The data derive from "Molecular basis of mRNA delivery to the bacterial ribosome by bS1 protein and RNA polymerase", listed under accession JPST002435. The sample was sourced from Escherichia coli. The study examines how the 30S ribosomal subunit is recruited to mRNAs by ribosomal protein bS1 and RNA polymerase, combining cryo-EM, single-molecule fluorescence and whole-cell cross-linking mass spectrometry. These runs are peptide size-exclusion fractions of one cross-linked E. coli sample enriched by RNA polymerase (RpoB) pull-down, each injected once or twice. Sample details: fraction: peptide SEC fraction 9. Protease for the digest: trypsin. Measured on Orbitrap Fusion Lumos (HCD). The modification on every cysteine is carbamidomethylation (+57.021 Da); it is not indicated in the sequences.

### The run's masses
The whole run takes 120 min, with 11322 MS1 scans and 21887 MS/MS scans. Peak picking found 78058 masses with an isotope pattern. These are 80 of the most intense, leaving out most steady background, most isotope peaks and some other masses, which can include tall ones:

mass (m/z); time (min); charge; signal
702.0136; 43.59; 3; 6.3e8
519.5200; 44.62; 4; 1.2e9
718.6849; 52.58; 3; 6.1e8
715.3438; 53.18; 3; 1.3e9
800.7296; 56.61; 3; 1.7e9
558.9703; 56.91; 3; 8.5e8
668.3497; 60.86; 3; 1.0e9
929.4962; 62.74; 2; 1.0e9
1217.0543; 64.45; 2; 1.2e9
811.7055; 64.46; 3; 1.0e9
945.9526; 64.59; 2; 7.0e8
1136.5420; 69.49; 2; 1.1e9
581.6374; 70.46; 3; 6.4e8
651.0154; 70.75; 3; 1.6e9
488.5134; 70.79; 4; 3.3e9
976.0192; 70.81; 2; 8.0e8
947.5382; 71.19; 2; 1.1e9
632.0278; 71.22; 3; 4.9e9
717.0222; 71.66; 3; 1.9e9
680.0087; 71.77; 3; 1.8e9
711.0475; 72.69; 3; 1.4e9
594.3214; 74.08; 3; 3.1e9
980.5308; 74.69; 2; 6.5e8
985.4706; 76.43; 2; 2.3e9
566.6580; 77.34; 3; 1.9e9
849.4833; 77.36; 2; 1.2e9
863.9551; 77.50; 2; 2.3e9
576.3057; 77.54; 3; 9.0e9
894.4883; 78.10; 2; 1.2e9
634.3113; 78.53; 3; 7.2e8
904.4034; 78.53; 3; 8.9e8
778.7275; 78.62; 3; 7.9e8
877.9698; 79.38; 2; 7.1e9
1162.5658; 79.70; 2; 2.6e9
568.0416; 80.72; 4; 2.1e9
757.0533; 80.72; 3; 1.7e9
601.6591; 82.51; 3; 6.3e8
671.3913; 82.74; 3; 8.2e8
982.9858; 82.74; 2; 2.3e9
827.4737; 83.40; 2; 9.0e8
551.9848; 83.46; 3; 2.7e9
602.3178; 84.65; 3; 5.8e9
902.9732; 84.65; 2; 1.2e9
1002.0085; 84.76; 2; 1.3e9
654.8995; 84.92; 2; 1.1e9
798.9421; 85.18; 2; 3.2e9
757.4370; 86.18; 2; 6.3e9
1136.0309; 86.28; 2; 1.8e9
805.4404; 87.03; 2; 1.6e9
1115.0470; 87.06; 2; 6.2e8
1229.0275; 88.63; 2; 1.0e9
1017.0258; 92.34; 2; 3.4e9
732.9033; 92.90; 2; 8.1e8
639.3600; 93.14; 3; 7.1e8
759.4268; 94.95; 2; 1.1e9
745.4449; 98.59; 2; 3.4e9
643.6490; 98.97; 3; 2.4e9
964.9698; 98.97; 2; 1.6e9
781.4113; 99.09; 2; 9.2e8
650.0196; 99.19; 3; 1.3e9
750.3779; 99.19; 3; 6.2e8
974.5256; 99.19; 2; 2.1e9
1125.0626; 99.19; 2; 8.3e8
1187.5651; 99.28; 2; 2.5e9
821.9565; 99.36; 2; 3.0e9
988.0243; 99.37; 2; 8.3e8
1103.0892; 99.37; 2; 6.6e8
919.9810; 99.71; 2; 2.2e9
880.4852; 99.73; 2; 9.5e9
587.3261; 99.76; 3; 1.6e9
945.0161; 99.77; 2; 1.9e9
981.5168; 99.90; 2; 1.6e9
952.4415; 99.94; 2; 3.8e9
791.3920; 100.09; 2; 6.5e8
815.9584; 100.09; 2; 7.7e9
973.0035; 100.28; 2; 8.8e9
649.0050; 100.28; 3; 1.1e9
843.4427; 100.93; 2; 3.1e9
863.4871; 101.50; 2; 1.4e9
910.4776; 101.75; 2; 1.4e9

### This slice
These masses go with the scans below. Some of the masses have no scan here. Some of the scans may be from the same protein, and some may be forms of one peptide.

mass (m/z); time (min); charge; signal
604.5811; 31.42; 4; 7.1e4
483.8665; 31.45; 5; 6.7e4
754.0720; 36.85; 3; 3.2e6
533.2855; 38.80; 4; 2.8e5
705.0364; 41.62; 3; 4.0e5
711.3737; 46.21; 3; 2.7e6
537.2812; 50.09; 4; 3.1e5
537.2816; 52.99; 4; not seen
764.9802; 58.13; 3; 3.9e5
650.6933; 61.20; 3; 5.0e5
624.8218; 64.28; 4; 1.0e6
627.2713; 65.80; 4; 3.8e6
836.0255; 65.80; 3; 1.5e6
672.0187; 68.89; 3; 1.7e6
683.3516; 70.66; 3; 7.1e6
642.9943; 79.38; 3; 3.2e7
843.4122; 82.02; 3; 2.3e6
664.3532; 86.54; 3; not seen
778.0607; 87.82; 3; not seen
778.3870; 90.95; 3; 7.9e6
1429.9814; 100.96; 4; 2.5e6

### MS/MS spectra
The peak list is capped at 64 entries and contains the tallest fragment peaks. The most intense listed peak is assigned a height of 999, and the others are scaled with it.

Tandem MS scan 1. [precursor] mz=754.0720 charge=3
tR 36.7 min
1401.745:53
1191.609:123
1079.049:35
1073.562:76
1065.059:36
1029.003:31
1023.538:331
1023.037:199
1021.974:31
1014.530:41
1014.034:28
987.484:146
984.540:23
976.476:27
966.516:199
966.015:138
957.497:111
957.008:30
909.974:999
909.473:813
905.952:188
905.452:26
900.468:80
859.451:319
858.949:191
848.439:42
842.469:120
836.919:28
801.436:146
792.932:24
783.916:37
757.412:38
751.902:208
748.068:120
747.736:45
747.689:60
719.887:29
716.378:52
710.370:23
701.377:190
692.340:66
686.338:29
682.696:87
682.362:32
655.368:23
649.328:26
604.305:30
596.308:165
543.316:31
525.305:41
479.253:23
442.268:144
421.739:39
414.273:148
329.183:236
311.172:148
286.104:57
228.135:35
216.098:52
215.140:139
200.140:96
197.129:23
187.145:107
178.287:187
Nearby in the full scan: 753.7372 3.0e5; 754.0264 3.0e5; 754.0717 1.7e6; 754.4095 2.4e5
What each peak is: 842.469: y7 | 421.739: y7^2 | 957.497: y8 +N(deam) | 479.253: y8^2 | 1191.609: y10 +PH | 596.308: y10^2 | 1401.745: y12 +PI | 701.377: y12^2 | 751.902: y13^2 +T | 801.436: y14^2 +V | 858.949: y15^2 +D | 909.473: y16^2 +T | 966.015: y17^2 +I | 1023.037: y18^2 +N | 682.362: y18^3 | 1073.562: y19^2 +T | 215.140: b2 +IT | 329.183: b3 +N | 442.268: b4 +I | 543.316: b5 +T | 757.412: b7 +DV | 900.468: y16-18^2 | 957.008: y17-18^2 | 1014.034: y18-18^2 | 1014.530: y18-17^2 | 197.129: b2-18 | 311.172: b3-18 | 525.305: b5-18 | 187.145: a2 | 414.273: a4 | 747.736: parent-18^3 | 748.068: parent-17^3 | 200.140: int. NI-28 | 216.098: int. TN | 228.135: int. NI | 682.696: y18^3 iso1 | 859.451: y15^2 iso1 | 909.974: y16^2 iso1 | 966.516: y17^2 iso1 | 1023.538: y18^2 iso1
Sequence: ITNITDVTPIPHN(deam)GCRPPKK as its M+1 isotope
P(correct): 65%

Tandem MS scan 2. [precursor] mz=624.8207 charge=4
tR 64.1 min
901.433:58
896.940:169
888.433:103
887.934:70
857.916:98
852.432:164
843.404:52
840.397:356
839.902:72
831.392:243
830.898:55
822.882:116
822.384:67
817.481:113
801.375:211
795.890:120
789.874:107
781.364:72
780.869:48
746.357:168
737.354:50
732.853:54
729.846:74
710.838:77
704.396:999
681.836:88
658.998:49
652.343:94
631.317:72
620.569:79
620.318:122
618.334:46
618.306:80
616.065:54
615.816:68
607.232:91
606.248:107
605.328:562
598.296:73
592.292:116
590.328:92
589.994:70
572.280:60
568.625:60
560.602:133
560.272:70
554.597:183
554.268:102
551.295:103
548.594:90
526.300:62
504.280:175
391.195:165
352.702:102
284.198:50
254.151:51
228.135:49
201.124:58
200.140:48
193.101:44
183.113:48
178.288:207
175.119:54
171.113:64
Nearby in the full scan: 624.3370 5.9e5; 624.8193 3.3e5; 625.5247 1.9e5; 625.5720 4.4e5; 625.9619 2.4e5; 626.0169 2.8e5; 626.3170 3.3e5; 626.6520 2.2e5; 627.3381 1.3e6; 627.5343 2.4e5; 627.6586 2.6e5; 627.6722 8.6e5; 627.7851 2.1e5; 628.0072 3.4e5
What each peak is: 175.119: y1 +R | 391.195: y3 +TD | 504.280: y4 +I | 605.328: y5 +T | 704.396: y6 +V | 352.702: y6^2 | 817.481: y7 +I | 228.135: b2 +QV | 732.853: b14^2 | 789.874: b15^2 +N | 840.397: b16^2 +T | 560.602: b16^3 | 896.940: b17^2 +I | 598.296: b17^3 | 631.317: b18^3 +V | 780.869: b15-18^2 | 781.364: b15-17^2 | 831.392: b16-18^2 | 887.934: b17-18^2 | 888.433: b17-17^2 | 200.140: a2 | 620.318: parent-18^4 | 620.569: parent-17^4 | 171.113: int. VA | 183.113: int. VT-18 | 201.124: int. VT
Sequence: QVSDGVAHIHASFN(deam)NTIVTITDR
P(correct): 40%
Alternatives: Q(deam)VSDGVAHIHASFNNTIVTITDR, probability 30%; QVSDGVAHIHASFNN(deam)TIVTITDR, probability 10%

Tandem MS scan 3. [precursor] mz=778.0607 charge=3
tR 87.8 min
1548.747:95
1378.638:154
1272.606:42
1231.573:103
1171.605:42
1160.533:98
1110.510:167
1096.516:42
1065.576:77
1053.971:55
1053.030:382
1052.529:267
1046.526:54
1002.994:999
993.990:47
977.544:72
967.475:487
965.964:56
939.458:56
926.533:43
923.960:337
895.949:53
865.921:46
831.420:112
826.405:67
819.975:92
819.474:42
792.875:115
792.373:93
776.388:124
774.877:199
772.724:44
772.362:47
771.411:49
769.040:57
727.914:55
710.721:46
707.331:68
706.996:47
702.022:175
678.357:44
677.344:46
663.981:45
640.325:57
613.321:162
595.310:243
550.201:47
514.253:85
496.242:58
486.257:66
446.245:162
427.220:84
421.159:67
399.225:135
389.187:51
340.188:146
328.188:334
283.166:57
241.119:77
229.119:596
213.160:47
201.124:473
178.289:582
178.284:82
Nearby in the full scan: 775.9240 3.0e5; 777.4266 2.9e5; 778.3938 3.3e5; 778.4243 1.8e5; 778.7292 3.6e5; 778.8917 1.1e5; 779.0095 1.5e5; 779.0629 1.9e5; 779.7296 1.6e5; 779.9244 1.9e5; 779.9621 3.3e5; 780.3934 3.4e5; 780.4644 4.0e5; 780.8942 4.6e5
What each peak is: 446.245: y4 | 640.325: y6 +GH | 826.405: y7 +W | 1160.533: y10 +NGY | 1231.573: y11 +A | 1378.638: y12 +F | 1548.747: y14 +GI | 774.877: y14^2 | 831.420: y15^2 +L | 923.960: y17^2 +GQ | 967.475: y18^2 +S | 1002.994: y19^2 +A | 1052.529: y20^2 +V | 702.022: y20^3 | 229.119: b2 +DL | 328.188: b3 +V | 399.225: b4 +A | 486.257: b5 +S | 993.990: y19-18^2 | 201.124: a2 | 213.160: int. LV | 1053.030: y20^2 iso1
Sequence: DLVASGQLGIFANGYWGHPAMK
P(correct): 99%

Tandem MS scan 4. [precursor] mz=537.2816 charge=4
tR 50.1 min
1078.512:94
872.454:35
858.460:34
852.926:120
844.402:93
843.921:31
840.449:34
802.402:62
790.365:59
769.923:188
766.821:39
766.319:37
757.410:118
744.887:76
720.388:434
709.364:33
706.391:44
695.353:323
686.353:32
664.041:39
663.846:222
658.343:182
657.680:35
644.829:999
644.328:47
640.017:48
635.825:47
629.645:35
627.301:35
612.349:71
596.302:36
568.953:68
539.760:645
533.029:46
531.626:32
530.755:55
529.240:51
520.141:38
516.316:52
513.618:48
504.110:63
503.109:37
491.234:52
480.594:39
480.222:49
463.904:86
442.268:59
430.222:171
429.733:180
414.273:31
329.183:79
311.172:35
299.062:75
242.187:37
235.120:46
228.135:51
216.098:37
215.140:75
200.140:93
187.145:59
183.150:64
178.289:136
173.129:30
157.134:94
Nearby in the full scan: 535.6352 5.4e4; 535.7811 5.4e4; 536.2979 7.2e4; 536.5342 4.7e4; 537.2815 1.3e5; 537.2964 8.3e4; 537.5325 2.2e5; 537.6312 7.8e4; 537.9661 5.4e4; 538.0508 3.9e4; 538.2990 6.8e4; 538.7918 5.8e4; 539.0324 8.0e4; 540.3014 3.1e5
What each peak is: 844.402: y7 | 491.234: y8^2 +H | 1078.512: y9 +P | 539.760: y9^2 | 596.302: y10^2 +I | 644.829: y11^2 +P | 430.222: y11^3 | 695.353: y12^2 +T | 463.904: y12^3 | 744.887: y13^2 +V | 802.402: y14^2 +D | 852.926: y15^2 +T | 568.953: y15^3 | 215.140: b2 +IT | 329.183: b3 +N | 442.268: b4 +I | 658.343: b6 +TD | 757.410: b7 +V | 858.460: b8 +T | 686.353: y12-18^2 | 843.921: y15-18^2 | 311.172: b3-18 | 840.449: b8-18 | 187.145: a2 | 533.029: parent-17^4 | 200.140: int. NI-28 | 216.098: int. TN | 228.135: int. NI | 235.120: int. PH
Sequence: ITNITDVTPIPHNGCRP(ox)PK
P(correct): 35%
Alternatives: ITNITDVTPIPHNGCRPP(ox)K, probability 35%

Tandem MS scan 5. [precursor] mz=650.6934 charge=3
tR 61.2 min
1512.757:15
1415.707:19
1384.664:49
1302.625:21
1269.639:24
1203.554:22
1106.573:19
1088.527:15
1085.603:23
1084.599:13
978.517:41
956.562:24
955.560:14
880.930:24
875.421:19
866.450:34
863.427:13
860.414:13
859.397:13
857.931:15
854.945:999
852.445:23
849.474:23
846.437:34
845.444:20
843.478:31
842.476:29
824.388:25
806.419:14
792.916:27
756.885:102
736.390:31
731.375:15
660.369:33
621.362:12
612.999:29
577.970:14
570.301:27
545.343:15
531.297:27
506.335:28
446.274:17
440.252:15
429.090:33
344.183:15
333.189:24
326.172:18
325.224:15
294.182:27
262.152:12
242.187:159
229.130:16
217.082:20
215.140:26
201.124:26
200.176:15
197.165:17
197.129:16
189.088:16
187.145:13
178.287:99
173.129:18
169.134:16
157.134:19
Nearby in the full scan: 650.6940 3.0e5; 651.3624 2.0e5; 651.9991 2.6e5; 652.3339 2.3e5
What each peak is: 294.182: y2 +FK | 506.335: y4 +VL | 621.362: y5 +D | 736.390: y6 +D | 849.474: y7 +I | 978.517: y8 +E | 1106.573: y9 +Q | 1269.639: y10 +Y | 1384.664: y11 +D | 1512.757: y12 +K | 756.885: y12^2 | 806.419: y13^2 +V | 854.945: y14^2 +P | 570.301: y14^3 | 612.999: y15^3 +K | 242.187: b2 +LK | 846.437: y14-17^2 | 169.134: int. PV-28 | 197.129: int. PV | 325.224: int. KPV | 440.252: int. PVKD | 731.375: int. PVKDYQ
Sequence: LKPVKDYQEIDDVLFK
P(correct): 99%

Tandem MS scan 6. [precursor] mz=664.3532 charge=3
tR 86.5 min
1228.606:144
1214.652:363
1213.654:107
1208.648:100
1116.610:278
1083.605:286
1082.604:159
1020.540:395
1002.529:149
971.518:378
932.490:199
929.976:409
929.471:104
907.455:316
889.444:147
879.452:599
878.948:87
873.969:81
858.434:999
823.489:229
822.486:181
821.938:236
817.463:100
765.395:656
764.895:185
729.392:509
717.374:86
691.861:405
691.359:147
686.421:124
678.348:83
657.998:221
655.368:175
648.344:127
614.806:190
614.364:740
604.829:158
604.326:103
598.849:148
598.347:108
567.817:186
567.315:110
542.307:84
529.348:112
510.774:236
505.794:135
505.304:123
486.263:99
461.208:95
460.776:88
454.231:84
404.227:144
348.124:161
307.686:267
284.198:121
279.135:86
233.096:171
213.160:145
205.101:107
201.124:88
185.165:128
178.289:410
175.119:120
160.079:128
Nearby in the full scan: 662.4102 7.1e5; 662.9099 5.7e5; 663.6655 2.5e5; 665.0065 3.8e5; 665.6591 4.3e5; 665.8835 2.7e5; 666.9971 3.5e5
What each peak is: 175.119: y1 +R | 404.227: y3 +TQ | 614.364: y5 +PI | 307.686: y5^2 | 729.392: y6 +D | 858.434: y7 +E | 971.518: y8 +I | 486.263: y8^2 | 678.348: b7 | 907.455: b9 +TQ | 1020.540: b10 +L | 889.444: b9-18 | 1002.529: b10-18
Sequence: IGSATTFTQLIEDPITQR
P(correct): 90%

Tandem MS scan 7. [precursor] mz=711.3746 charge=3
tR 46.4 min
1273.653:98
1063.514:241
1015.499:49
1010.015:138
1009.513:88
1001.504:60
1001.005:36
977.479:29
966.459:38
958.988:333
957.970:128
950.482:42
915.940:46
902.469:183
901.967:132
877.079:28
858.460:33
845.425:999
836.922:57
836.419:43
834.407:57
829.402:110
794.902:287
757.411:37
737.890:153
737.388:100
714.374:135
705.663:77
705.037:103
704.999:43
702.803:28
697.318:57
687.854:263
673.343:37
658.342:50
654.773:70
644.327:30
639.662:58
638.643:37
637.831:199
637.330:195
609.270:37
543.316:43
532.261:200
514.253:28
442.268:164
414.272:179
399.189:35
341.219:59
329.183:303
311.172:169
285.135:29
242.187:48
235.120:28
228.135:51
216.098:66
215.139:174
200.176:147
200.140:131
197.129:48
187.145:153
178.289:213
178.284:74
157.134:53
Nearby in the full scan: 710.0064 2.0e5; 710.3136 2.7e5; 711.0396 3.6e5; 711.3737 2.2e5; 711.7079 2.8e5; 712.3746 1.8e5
What each peak is: 341.219: y3 +PPK | 714.374: y6 +GCR | 829.402: y7 +N(deam) | 966.459: y8 +H | 1063.514: y9 +P | 532.261: y9^2 | 1273.653: y11 +PI | 637.330: y11^2 | 687.854: y12^2 +T | 737.388: y13^2 +V | 794.902: y14^2 +D | 845.425: y15^2 +T | 901.967: y16^2 +I | 958.988: y17^2 +N | 639.662: y17^3 | 1009.513: y18^2 +T | 673.343: y18^3 | 215.139: b2 +IT | 329.183: b3 +N | 442.268: b4 +I | 543.316: b5 +T | 658.342: b6 +D | 757.411: b7 +V | 858.460: b8 +T | 737.890: b14^2 | 836.419: y15-18^2 | 950.482: y17-17^2 | 1001.005: y18-17^2 | 197.129: b2-18 | 311.172: b3-18 | 187.145: a2 | 414.272: a4 | 705.037: parent-18^3 | 200.140: int. NI-28 | 216.098: int. TN | 228.135: int. NI | 235.120: int. PH | 637.831: y11^2 iso1 | 836.922: y15-18^2 iso1 | 902.469: y16^2 iso1 | 1001.504: y18-17^2 iso1 | 1010.015: y18^2 iso1
Sequence: ITNITDVTPIPHN(deam)GCRPPK as its M+1 isotope
P(correct): 90%

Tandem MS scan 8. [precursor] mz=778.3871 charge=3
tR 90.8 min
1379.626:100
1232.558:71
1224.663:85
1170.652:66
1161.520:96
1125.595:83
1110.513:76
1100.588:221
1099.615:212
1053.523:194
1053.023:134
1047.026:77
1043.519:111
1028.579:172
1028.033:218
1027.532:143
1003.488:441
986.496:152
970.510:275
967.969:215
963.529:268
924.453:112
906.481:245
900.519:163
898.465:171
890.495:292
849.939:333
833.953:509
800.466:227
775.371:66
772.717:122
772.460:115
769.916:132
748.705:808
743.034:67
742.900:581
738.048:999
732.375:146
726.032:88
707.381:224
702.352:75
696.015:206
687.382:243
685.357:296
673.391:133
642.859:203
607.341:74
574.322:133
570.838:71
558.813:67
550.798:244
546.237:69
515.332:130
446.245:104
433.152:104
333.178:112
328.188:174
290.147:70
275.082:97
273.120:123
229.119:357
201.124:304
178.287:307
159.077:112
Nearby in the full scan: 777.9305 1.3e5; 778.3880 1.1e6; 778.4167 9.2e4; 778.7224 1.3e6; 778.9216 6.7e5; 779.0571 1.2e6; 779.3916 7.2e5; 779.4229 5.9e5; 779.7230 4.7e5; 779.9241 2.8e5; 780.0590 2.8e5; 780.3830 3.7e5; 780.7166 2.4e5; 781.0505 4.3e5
Compared with scan 3, this peptide measures about 0.98 Da heavier. The peaks in common include that scan's b2, b3 and y4. Moved by the same mass, divided by the ion's charge: that scan's y10 to 1161.520, y11 to 1232.558, y12 to 1379.626, y14^2 to 775.371, y17^2 to 924.453.
What each peak is: 446.245: y4 | 1161.520: y10 | 1232.558: y11 +A | 1379.626: y12 +F | 775.371: y14^2 +GI | 924.453: y17^2 +GQL | 967.969: y18^2 +S | 1003.488: y19^2 +A | 1053.023: y20^2 +V | 702.352: y20^3 | 229.119: b2 +DL | 328.188: b3 +V | 201.124: a2 | 772.717: parent-17^3 | 1053.523: y20^2 iso1
Sequence: DLVASGQLGIFAN(deam)GYWGHPAMK
P(correct): 80%

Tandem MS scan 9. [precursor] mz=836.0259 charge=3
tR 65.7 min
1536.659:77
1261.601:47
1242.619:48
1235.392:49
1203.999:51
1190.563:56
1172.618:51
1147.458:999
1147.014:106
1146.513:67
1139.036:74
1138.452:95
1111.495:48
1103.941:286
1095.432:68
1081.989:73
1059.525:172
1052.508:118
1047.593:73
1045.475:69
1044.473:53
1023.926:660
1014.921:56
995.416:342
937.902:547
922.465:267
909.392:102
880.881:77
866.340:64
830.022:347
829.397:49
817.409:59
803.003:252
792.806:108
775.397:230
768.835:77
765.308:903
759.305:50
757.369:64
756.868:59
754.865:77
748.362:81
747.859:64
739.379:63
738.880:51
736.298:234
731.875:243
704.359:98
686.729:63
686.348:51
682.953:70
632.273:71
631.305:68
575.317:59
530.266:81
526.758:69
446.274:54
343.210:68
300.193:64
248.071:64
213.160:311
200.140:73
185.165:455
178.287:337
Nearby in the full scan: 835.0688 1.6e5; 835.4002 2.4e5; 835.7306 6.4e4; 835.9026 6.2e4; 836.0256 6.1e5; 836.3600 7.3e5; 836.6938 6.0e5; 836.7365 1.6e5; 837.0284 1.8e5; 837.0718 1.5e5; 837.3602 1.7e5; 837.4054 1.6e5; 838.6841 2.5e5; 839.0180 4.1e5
What each peak is: 446.274: y4 | 575.317: y5 +E | 704.359: y6 +E | 775.397: y7 +A | 922.465: y8 +F | 1059.525: y9 +H | 530.266: y9^2 | 1190.563: y10 +M | 1261.601: y11 +A | 631.305: y11^2 | 1536.659: y13 +CD | 768.835: y13^2 | 880.881: y15^2 +SH | 909.392: y16^2 +G | 937.902: y17^2 +G | 995.416: y18^2 +N(deam) | 1023.926: y19^2 +G | 1103.941: y20^2 +C | 736.298: y20^3 | 1147.458: y21^2 +S | 765.308: y21^3 | 1203.999: y22^2 +L | 803.003: y22^3 | 213.160: b2 +VL | 300.193: b3 +S | 632.273: b6 +CGN(deam) | 792.806: b15^2 | 866.340: b16^2 +F | 686.348: y6-18 | 1014.921: y19-18^2 | 1095.432: y20-17^2 | 1138.452: y21-18^2 | 185.165: a2 | 830.022: parent-18^3 | 248.071: int. SC
Sequence: VLSCGN(deam)GGSHCDAMHFAEELTGR
P(correct): 99%

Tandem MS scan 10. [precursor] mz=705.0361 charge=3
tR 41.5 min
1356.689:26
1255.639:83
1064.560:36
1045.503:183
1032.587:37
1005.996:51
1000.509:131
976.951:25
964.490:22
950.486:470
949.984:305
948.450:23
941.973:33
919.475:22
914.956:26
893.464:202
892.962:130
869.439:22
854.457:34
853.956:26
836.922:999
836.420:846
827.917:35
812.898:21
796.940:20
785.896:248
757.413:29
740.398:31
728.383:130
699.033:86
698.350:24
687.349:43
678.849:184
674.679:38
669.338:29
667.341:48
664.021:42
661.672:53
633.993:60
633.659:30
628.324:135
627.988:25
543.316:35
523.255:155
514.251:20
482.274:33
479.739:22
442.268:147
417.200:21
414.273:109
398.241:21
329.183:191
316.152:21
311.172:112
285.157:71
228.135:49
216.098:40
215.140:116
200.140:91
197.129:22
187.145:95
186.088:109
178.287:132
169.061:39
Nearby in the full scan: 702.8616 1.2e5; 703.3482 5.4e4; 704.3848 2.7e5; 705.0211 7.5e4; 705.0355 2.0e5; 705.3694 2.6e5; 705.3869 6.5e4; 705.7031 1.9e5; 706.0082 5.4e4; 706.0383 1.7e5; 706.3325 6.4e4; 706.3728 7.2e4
What each peak is: 948.450: y8 | 1045.503: y9 +P | 523.255: y9^2 | 1255.639: y11 +PI | 628.324: y11^2 | 1356.689: y12 +T | 678.849: y12^2 | 728.383: y13^2 +V | 785.896: y14^2 +D | 836.420: y15^2 +T | 892.962: y16^2 +I | 949.984: y17^2 +N | 633.659: y17^3 | 1000.509: y18^2 +T | 667.341: y18^3 | 215.140: b2 +IT | 329.183: b3 +N | 442.268: b4 +I | 543.316: b5 +T | 757.413: b7 +DV | 197.129: b2-18 | 311.172: b3-18 | 187.145: a2 | 414.273: a4 | 699.033: parent-18^3 | 200.140: int. NI-28 | 216.098: int. TN | 228.135: int. NI | 316.152: int. TDV | 417.200: int. TDVT | 633.993: y17^3 iso1 | 836.922: y15^2 iso1 | 893.464: y16^2 iso1 | 950.486: y17^2 iso1
Sequence: ITNITDVTPIPHN(-nh3)GCRPPK
P(correct): 60%

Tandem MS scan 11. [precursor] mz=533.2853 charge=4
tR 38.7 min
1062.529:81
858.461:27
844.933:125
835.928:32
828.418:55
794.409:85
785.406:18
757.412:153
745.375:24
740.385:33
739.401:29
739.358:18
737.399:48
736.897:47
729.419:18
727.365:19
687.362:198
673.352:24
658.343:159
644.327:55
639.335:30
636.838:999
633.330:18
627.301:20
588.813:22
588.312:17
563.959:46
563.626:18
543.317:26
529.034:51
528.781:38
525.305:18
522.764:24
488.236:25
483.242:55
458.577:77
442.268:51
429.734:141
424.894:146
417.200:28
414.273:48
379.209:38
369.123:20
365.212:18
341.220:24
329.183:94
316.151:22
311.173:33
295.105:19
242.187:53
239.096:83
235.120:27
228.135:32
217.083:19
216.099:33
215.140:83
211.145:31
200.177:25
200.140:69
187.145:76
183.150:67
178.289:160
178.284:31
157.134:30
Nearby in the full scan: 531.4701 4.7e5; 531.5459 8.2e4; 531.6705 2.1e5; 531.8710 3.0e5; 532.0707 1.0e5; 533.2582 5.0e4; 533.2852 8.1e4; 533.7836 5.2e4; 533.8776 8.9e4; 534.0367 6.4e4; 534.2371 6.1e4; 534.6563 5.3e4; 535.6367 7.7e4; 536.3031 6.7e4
What each peak is: 341.220: y3 +PPK | 828.418: y7 | 483.242: y8^2 +H | 1062.529: y9 +P | 588.312: y10^2 +I | 636.838: y11^2 +P | 424.894: y11^3 | 687.362: y12^2 +T | 458.577: y12^3 | 736.897: y13^2 +V | 794.409: y14^2 +D | 844.933: y15^2 +T | 563.626: y15^3 | 639.335: y17^3 +NI | 215.140: b2 +IT | 329.183: b3 +N | 442.268: b4 +I | 543.317: b5 +T | 658.343: b6 +D | 757.412: b7 +V | 858.461: b8 +T | 737.399: b14^2 | 785.406: y14-18^2 | 835.928: y15-18^2 | 311.173: b3-18 | 525.305: b5-18 | 739.401: b7-18 | 740.385: b7-17 | 187.145: a2 | 414.273: a4 | 729.419: a7 | 528.781: parent-18^4 | 529.034: parent-17^4 | 183.150: int. PI-28 | 200.140: int. NI-28 | 211.145: int. PI | 216.099: int. TN | 217.083: int. TD | 228.135: int. NI | 235.120: int. PH | 316.151: int. TDV | 417.200: int. TDVT | 588.813: y10^2 iso1
Sequence: ITNITDVTPIPHNGCRPPK
P(correct): 99%

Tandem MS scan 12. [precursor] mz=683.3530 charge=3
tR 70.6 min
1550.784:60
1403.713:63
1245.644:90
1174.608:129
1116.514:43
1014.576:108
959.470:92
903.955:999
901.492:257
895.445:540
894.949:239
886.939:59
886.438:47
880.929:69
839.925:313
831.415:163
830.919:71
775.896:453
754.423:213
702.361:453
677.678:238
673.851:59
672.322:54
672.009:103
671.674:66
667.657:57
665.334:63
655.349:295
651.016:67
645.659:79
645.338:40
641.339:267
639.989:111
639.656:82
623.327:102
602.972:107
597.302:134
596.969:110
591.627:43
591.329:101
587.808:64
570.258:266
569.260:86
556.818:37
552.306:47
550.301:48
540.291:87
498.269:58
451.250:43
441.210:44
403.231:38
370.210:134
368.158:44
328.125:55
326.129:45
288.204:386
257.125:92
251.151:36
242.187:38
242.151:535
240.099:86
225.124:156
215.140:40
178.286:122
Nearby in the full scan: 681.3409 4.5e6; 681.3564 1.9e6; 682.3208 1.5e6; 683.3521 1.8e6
What each peak is: 288.204: y2 +LR | 403.231: y3 +D | 540.291: y4 +H | 641.339: y5 +T | 754.423: y6 +I | 901.492: y7 +F | 451.250: y7^2 | 1014.576: y8 +L | 1174.608: y9 +C | 587.808: y9^2 | 1245.644: y10 +A | 623.327: y10^2 | 673.851: y11^2 +T | 1403.713: y12 +G | 1550.784: y13 +F | 775.896: y13^2 | 839.925: y14^2 +Q | 903.955: y15^2 +Q | 602.972: y15^3 | 645.659: y16^3 +Q | 242.151: b2 +LQ | 370.210: b3 +Q | 498.269: b4 +Q | 645.338: b5 +F | 702.361: b6 +G | 880.929: b15^2 | 665.334: y11-17^2 | 830.919: y14-18^2 | 831.415: y14-17^2 | 894.949: y15-18^2 | 895.445: y15-17^2 | 959.470: y16-17^2 | 225.124: b2-17 | 677.678: parent-17^3 | 215.140: int. IT | 257.125: int. QQ
Sequence: LQQQFGTACLFITHDLR
P(correct): 99%

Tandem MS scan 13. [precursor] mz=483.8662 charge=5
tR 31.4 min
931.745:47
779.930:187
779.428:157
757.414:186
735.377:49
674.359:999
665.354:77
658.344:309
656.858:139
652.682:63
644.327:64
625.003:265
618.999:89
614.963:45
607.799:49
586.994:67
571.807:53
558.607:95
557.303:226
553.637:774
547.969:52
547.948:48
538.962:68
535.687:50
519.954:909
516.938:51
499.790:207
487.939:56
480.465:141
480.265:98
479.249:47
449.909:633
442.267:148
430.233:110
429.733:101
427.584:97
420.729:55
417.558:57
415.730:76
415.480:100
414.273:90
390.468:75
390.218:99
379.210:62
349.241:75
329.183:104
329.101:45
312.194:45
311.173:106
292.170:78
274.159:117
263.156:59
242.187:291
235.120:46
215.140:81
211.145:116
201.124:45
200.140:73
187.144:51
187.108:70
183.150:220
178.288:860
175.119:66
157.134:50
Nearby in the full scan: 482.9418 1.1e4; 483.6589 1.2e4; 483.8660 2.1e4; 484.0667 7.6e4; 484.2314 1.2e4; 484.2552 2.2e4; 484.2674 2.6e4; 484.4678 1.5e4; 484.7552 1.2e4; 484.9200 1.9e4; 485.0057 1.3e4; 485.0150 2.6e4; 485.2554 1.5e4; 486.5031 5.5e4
Compared with scan 11, the neutral mass is about 285.18 Da heavier. The peaks in common include scan 11's b2, b3, b4, b6 and b7. Moved by the same mass, divided by the ion's charge: that scan's y11^2 to 779.428 (y13^2 here), y11^3 to 519.954 (y13^3 here), y12^3 to 553.637 (y14^3 here).
What each peak is: 175.119: y1 +R | 499.790: y8^2 | 557.303: y9^2 +N(deam) | 417.558: y10^3 +H | 674.359: y11^2 +P | 449.909: y11^3 | 779.428: y13^2 +PI | 519.954: y13^3 | 553.637: y14^3 +T | 625.003: y16^3 +DV | 215.140: b2 +IT | 329.183: b3 +N | 442.267: b4 +I | 658.344: b6 +TD | 757.414: b7 +V | 311.173: b3-18 | 187.144: a2 | 414.273: a4 | 480.265: parent-18^5 | 480.465: parent-17^5 | 183.150: int. PI-28 | 201.124: int. VT | 211.145: int. PI | 235.120: int. PH | 312.194: int. TPI | 430.233: int. TNIT | 779.930: y13^2 iso1
Sequence: ITNITDVTPIPHN(deam)GCRPPKKR
P(correct): 98%

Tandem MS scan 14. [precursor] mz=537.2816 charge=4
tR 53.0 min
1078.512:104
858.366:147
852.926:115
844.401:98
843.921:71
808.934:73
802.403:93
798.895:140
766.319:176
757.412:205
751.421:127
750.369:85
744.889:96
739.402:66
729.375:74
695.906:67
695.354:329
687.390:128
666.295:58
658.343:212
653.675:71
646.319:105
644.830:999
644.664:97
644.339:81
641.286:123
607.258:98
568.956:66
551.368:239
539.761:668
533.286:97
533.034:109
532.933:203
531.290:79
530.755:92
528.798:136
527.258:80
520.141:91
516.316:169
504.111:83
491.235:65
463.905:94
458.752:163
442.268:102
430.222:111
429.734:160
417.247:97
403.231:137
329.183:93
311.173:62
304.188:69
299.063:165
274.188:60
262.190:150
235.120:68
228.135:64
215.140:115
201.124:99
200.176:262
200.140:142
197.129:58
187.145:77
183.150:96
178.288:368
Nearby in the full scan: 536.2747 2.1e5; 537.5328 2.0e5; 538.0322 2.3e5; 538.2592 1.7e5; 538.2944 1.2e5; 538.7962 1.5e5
What each peak is: 844.401: y7 | 491.235: y8^2 +H | 1078.512: y9 +P | 539.761: y9^2 | 644.830: y11^2 +PI | 430.222: y11^3 | 695.354: y12^2 +T | 463.905: y12^3 | 744.889: y13^2 +V | 802.403: y14^2 +D | 852.926: y15^2 +T | 568.956: y15^3 | 644.664: y17^3 +NI | 215.140: b2 +IT | 329.183: b3 +N | 442.268: b4 +I | 658.343: b6 +TD | 757.412: b7 +V | 843.921: y15-18^2 | 197.129: b2-18 | 311.173: b3-18 | 739.402: b7-18 | 187.145: a2 | 533.034: parent-17^4 | 200.140: int. NI-28 | 201.124: int. VT | 228.135: int. NI | 235.120: int. PH | 533.286: parent-17^4 iso1
Sequence: ITNITDVTPIPHNGCRP(ox)PK
P(correct): 30%
Alternatives: ITNITDVTPIPHNGCRPP(ox)K, probability 30%; ITNITDVTPIPH(ox)NGCRPPK, probability 5%

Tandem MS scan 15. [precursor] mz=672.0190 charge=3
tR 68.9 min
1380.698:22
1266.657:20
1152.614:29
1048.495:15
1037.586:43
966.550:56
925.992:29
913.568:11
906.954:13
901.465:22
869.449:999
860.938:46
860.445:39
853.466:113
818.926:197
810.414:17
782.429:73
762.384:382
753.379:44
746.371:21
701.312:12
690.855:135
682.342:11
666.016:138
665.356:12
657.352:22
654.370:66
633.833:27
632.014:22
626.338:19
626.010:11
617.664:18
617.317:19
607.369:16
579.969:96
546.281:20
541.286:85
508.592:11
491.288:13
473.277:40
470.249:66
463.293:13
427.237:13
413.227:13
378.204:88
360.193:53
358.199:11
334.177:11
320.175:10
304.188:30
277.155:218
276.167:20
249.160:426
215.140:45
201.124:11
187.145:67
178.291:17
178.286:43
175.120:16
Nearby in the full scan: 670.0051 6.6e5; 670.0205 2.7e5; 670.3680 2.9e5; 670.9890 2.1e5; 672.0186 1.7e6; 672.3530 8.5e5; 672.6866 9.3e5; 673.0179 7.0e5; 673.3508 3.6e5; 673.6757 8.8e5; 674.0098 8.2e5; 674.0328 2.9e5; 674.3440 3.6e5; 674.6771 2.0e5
What each peak is: 175.120: y1 +R | 276.167: y2 +T | 413.227: y3 +H | 470.249: y4 +G | 541.286: y5 +A | 654.370: y6 +L | 782.429: y7 +Q | 853.466: y8 +A | 427.237: y8^2 | 966.550: y9 +L | 1037.586: y10 +A | 1152.614: y11 +D | 1266.657: y12 +N | 633.833: y12^2 | 1380.698: y13 +N | 690.855: y13^2 | 762.384: y14^2 +E(me) | 818.926: y15^2 +I | 869.449: y16^2 +T | 579.969: y16^3 | 925.992: y17^2 +I | 617.664: y17^3 | 277.155: b2 +YI | 378.204: b3 +T | 491.288: b4 +I | 1048.495: b9 | 682.342: y13-17^2 | 753.379: y14-18^2 | 810.414: y15-17^2 | 860.445: y16-18^2 | 360.193: b3-18 | 473.277: b4-18 | 860.938: b16-18^2 | 249.160: a2 | 463.293: a4 | 666.016: parent-18^3 | 187.145: int. IT-28 | 215.140: int. IT | 358.199: int. TIE(me)
Sequence: YITIE(me)NNDALAQLAGHTR
P(correct): 90%

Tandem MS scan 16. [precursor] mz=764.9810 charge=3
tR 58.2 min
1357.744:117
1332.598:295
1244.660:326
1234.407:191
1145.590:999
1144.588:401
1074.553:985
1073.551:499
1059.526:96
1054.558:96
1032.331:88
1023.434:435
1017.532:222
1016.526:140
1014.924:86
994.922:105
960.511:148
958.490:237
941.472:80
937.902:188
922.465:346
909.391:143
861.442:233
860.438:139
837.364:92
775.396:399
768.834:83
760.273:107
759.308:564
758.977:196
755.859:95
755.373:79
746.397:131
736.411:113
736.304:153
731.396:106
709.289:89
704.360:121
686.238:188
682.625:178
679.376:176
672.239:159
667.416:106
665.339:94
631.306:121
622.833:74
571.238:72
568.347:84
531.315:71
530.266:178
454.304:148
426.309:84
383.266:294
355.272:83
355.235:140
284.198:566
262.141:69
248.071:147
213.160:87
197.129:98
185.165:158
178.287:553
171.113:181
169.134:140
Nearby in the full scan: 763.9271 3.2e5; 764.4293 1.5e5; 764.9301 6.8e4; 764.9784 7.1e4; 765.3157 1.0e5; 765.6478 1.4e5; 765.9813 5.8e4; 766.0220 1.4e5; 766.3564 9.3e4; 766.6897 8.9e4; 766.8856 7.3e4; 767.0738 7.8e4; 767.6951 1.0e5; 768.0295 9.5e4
Relative to scan 9, the neutral mass is about 213.13 Da lighter. The peaks in common include scan 9's y7, y8, y9, y9^2, y11^2, y13^2, y16^2 and y17^2. Moved by the same mass, divided by the ion's charge: scan 9's b15^2 to 686.238 (b13^2 here).
What each peak is: 704.360: y6 | 775.396: y7 +A | 922.465: y8 +F | 1059.526: y9 +H | 530.266: y9^2 | 631.306: y11^2 +AM | 768.834: y13^2 +CD | 837.364: y14^2 +H | 909.391: y16^2 +GS | 937.902: y17^2 +G | 994.922: y18^2 +N | 1023.434: y19^2 +G | 682.625: y19^3 | 248.071: b2 +SC | 1032.331: b10 | 1234.407: b12 +AM | 686.238: b13^2 +H | 1014.924: y19-17^2 | 758.977: parent-18^3 | 759.308: parent-17^3
Sequence: SCGNGGSHCDAMHFAEELTGR
P(correct): 99%

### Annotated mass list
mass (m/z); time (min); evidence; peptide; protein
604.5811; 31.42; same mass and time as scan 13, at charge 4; ITNITDVTPIPHN(deam)GCRPPKKR; rpsK
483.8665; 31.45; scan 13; ITNITDVTPIPHN(deam)GCRPPKKR; rpsK
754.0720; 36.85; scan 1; ITNITDVTPIPHN(deam)GCRPPKK as its M+1 isotope (uncertain); rpsK, if the peptide is right
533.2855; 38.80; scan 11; ITNITDVTPIPHNGCRPPK; rpsK
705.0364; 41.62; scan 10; ITNITDVTPIPHN(-nh3)GCRPPK (uncertain); rpsK, if the peptide is right
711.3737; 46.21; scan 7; ITNITDVTPIPHN(deam)GCRPPK as its M+1 isotope; rpsK
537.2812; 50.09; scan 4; ITNITDVTPIPHNGCRP(ox)PK (only a guess); rpsK, if the peptide is right
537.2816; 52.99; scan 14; ITNITDVTPIPHNGCRP(ox)PK (only a guess); rpsK, if the peptide is right
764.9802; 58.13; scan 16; SCGNGGSHCDAMHFAEELTGR; gmhA
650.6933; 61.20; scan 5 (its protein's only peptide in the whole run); LKPVKDYQEIDDVLFK; ybiV (rests on one peptide)
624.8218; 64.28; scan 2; QVSDGVAHIHASFN(deam)NTIVTITDR (only a guess); rpsK, if the peptide is right
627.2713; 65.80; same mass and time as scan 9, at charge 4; VLSCGN(deam)GGSHCDAMHFAEELTGR; gmhA
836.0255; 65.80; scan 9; VLSCGN(deam)GGSHCDAMHFAEELTGR; gmhA
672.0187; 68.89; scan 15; YITIE(me)NNDALAQLAGHTR; fnr
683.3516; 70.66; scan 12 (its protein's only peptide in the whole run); LQQQFGTACLFITHDLR; nikE (rests on one peptide)
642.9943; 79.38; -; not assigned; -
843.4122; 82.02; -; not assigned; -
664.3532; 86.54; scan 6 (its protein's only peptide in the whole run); IGSATTFTQLIEDPITQR; xdhB (rests on one peptide)
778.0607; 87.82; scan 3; DLVASGQLGIFANGYWGHPAMK; hybC
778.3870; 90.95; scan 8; DLVASGQLGIFAN(deam)GYWGHPAMK (uncertain); hybC, if the peptide is right
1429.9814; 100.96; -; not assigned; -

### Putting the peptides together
- Scans 7, 11 and 13: 2 peptides of Small ribosomal subunit protein uS11 (rpsK, P0A7S1). These scans cover residues 107-127 of its 129 residues. Scans 1, 2, 4, 10 and 14 may belong here too.
- Scans 9 and 16: 2 peptides of Phosphoheptose isomerase (gmhA, P63225). These scans cover residues 47-69 of its 192 residues.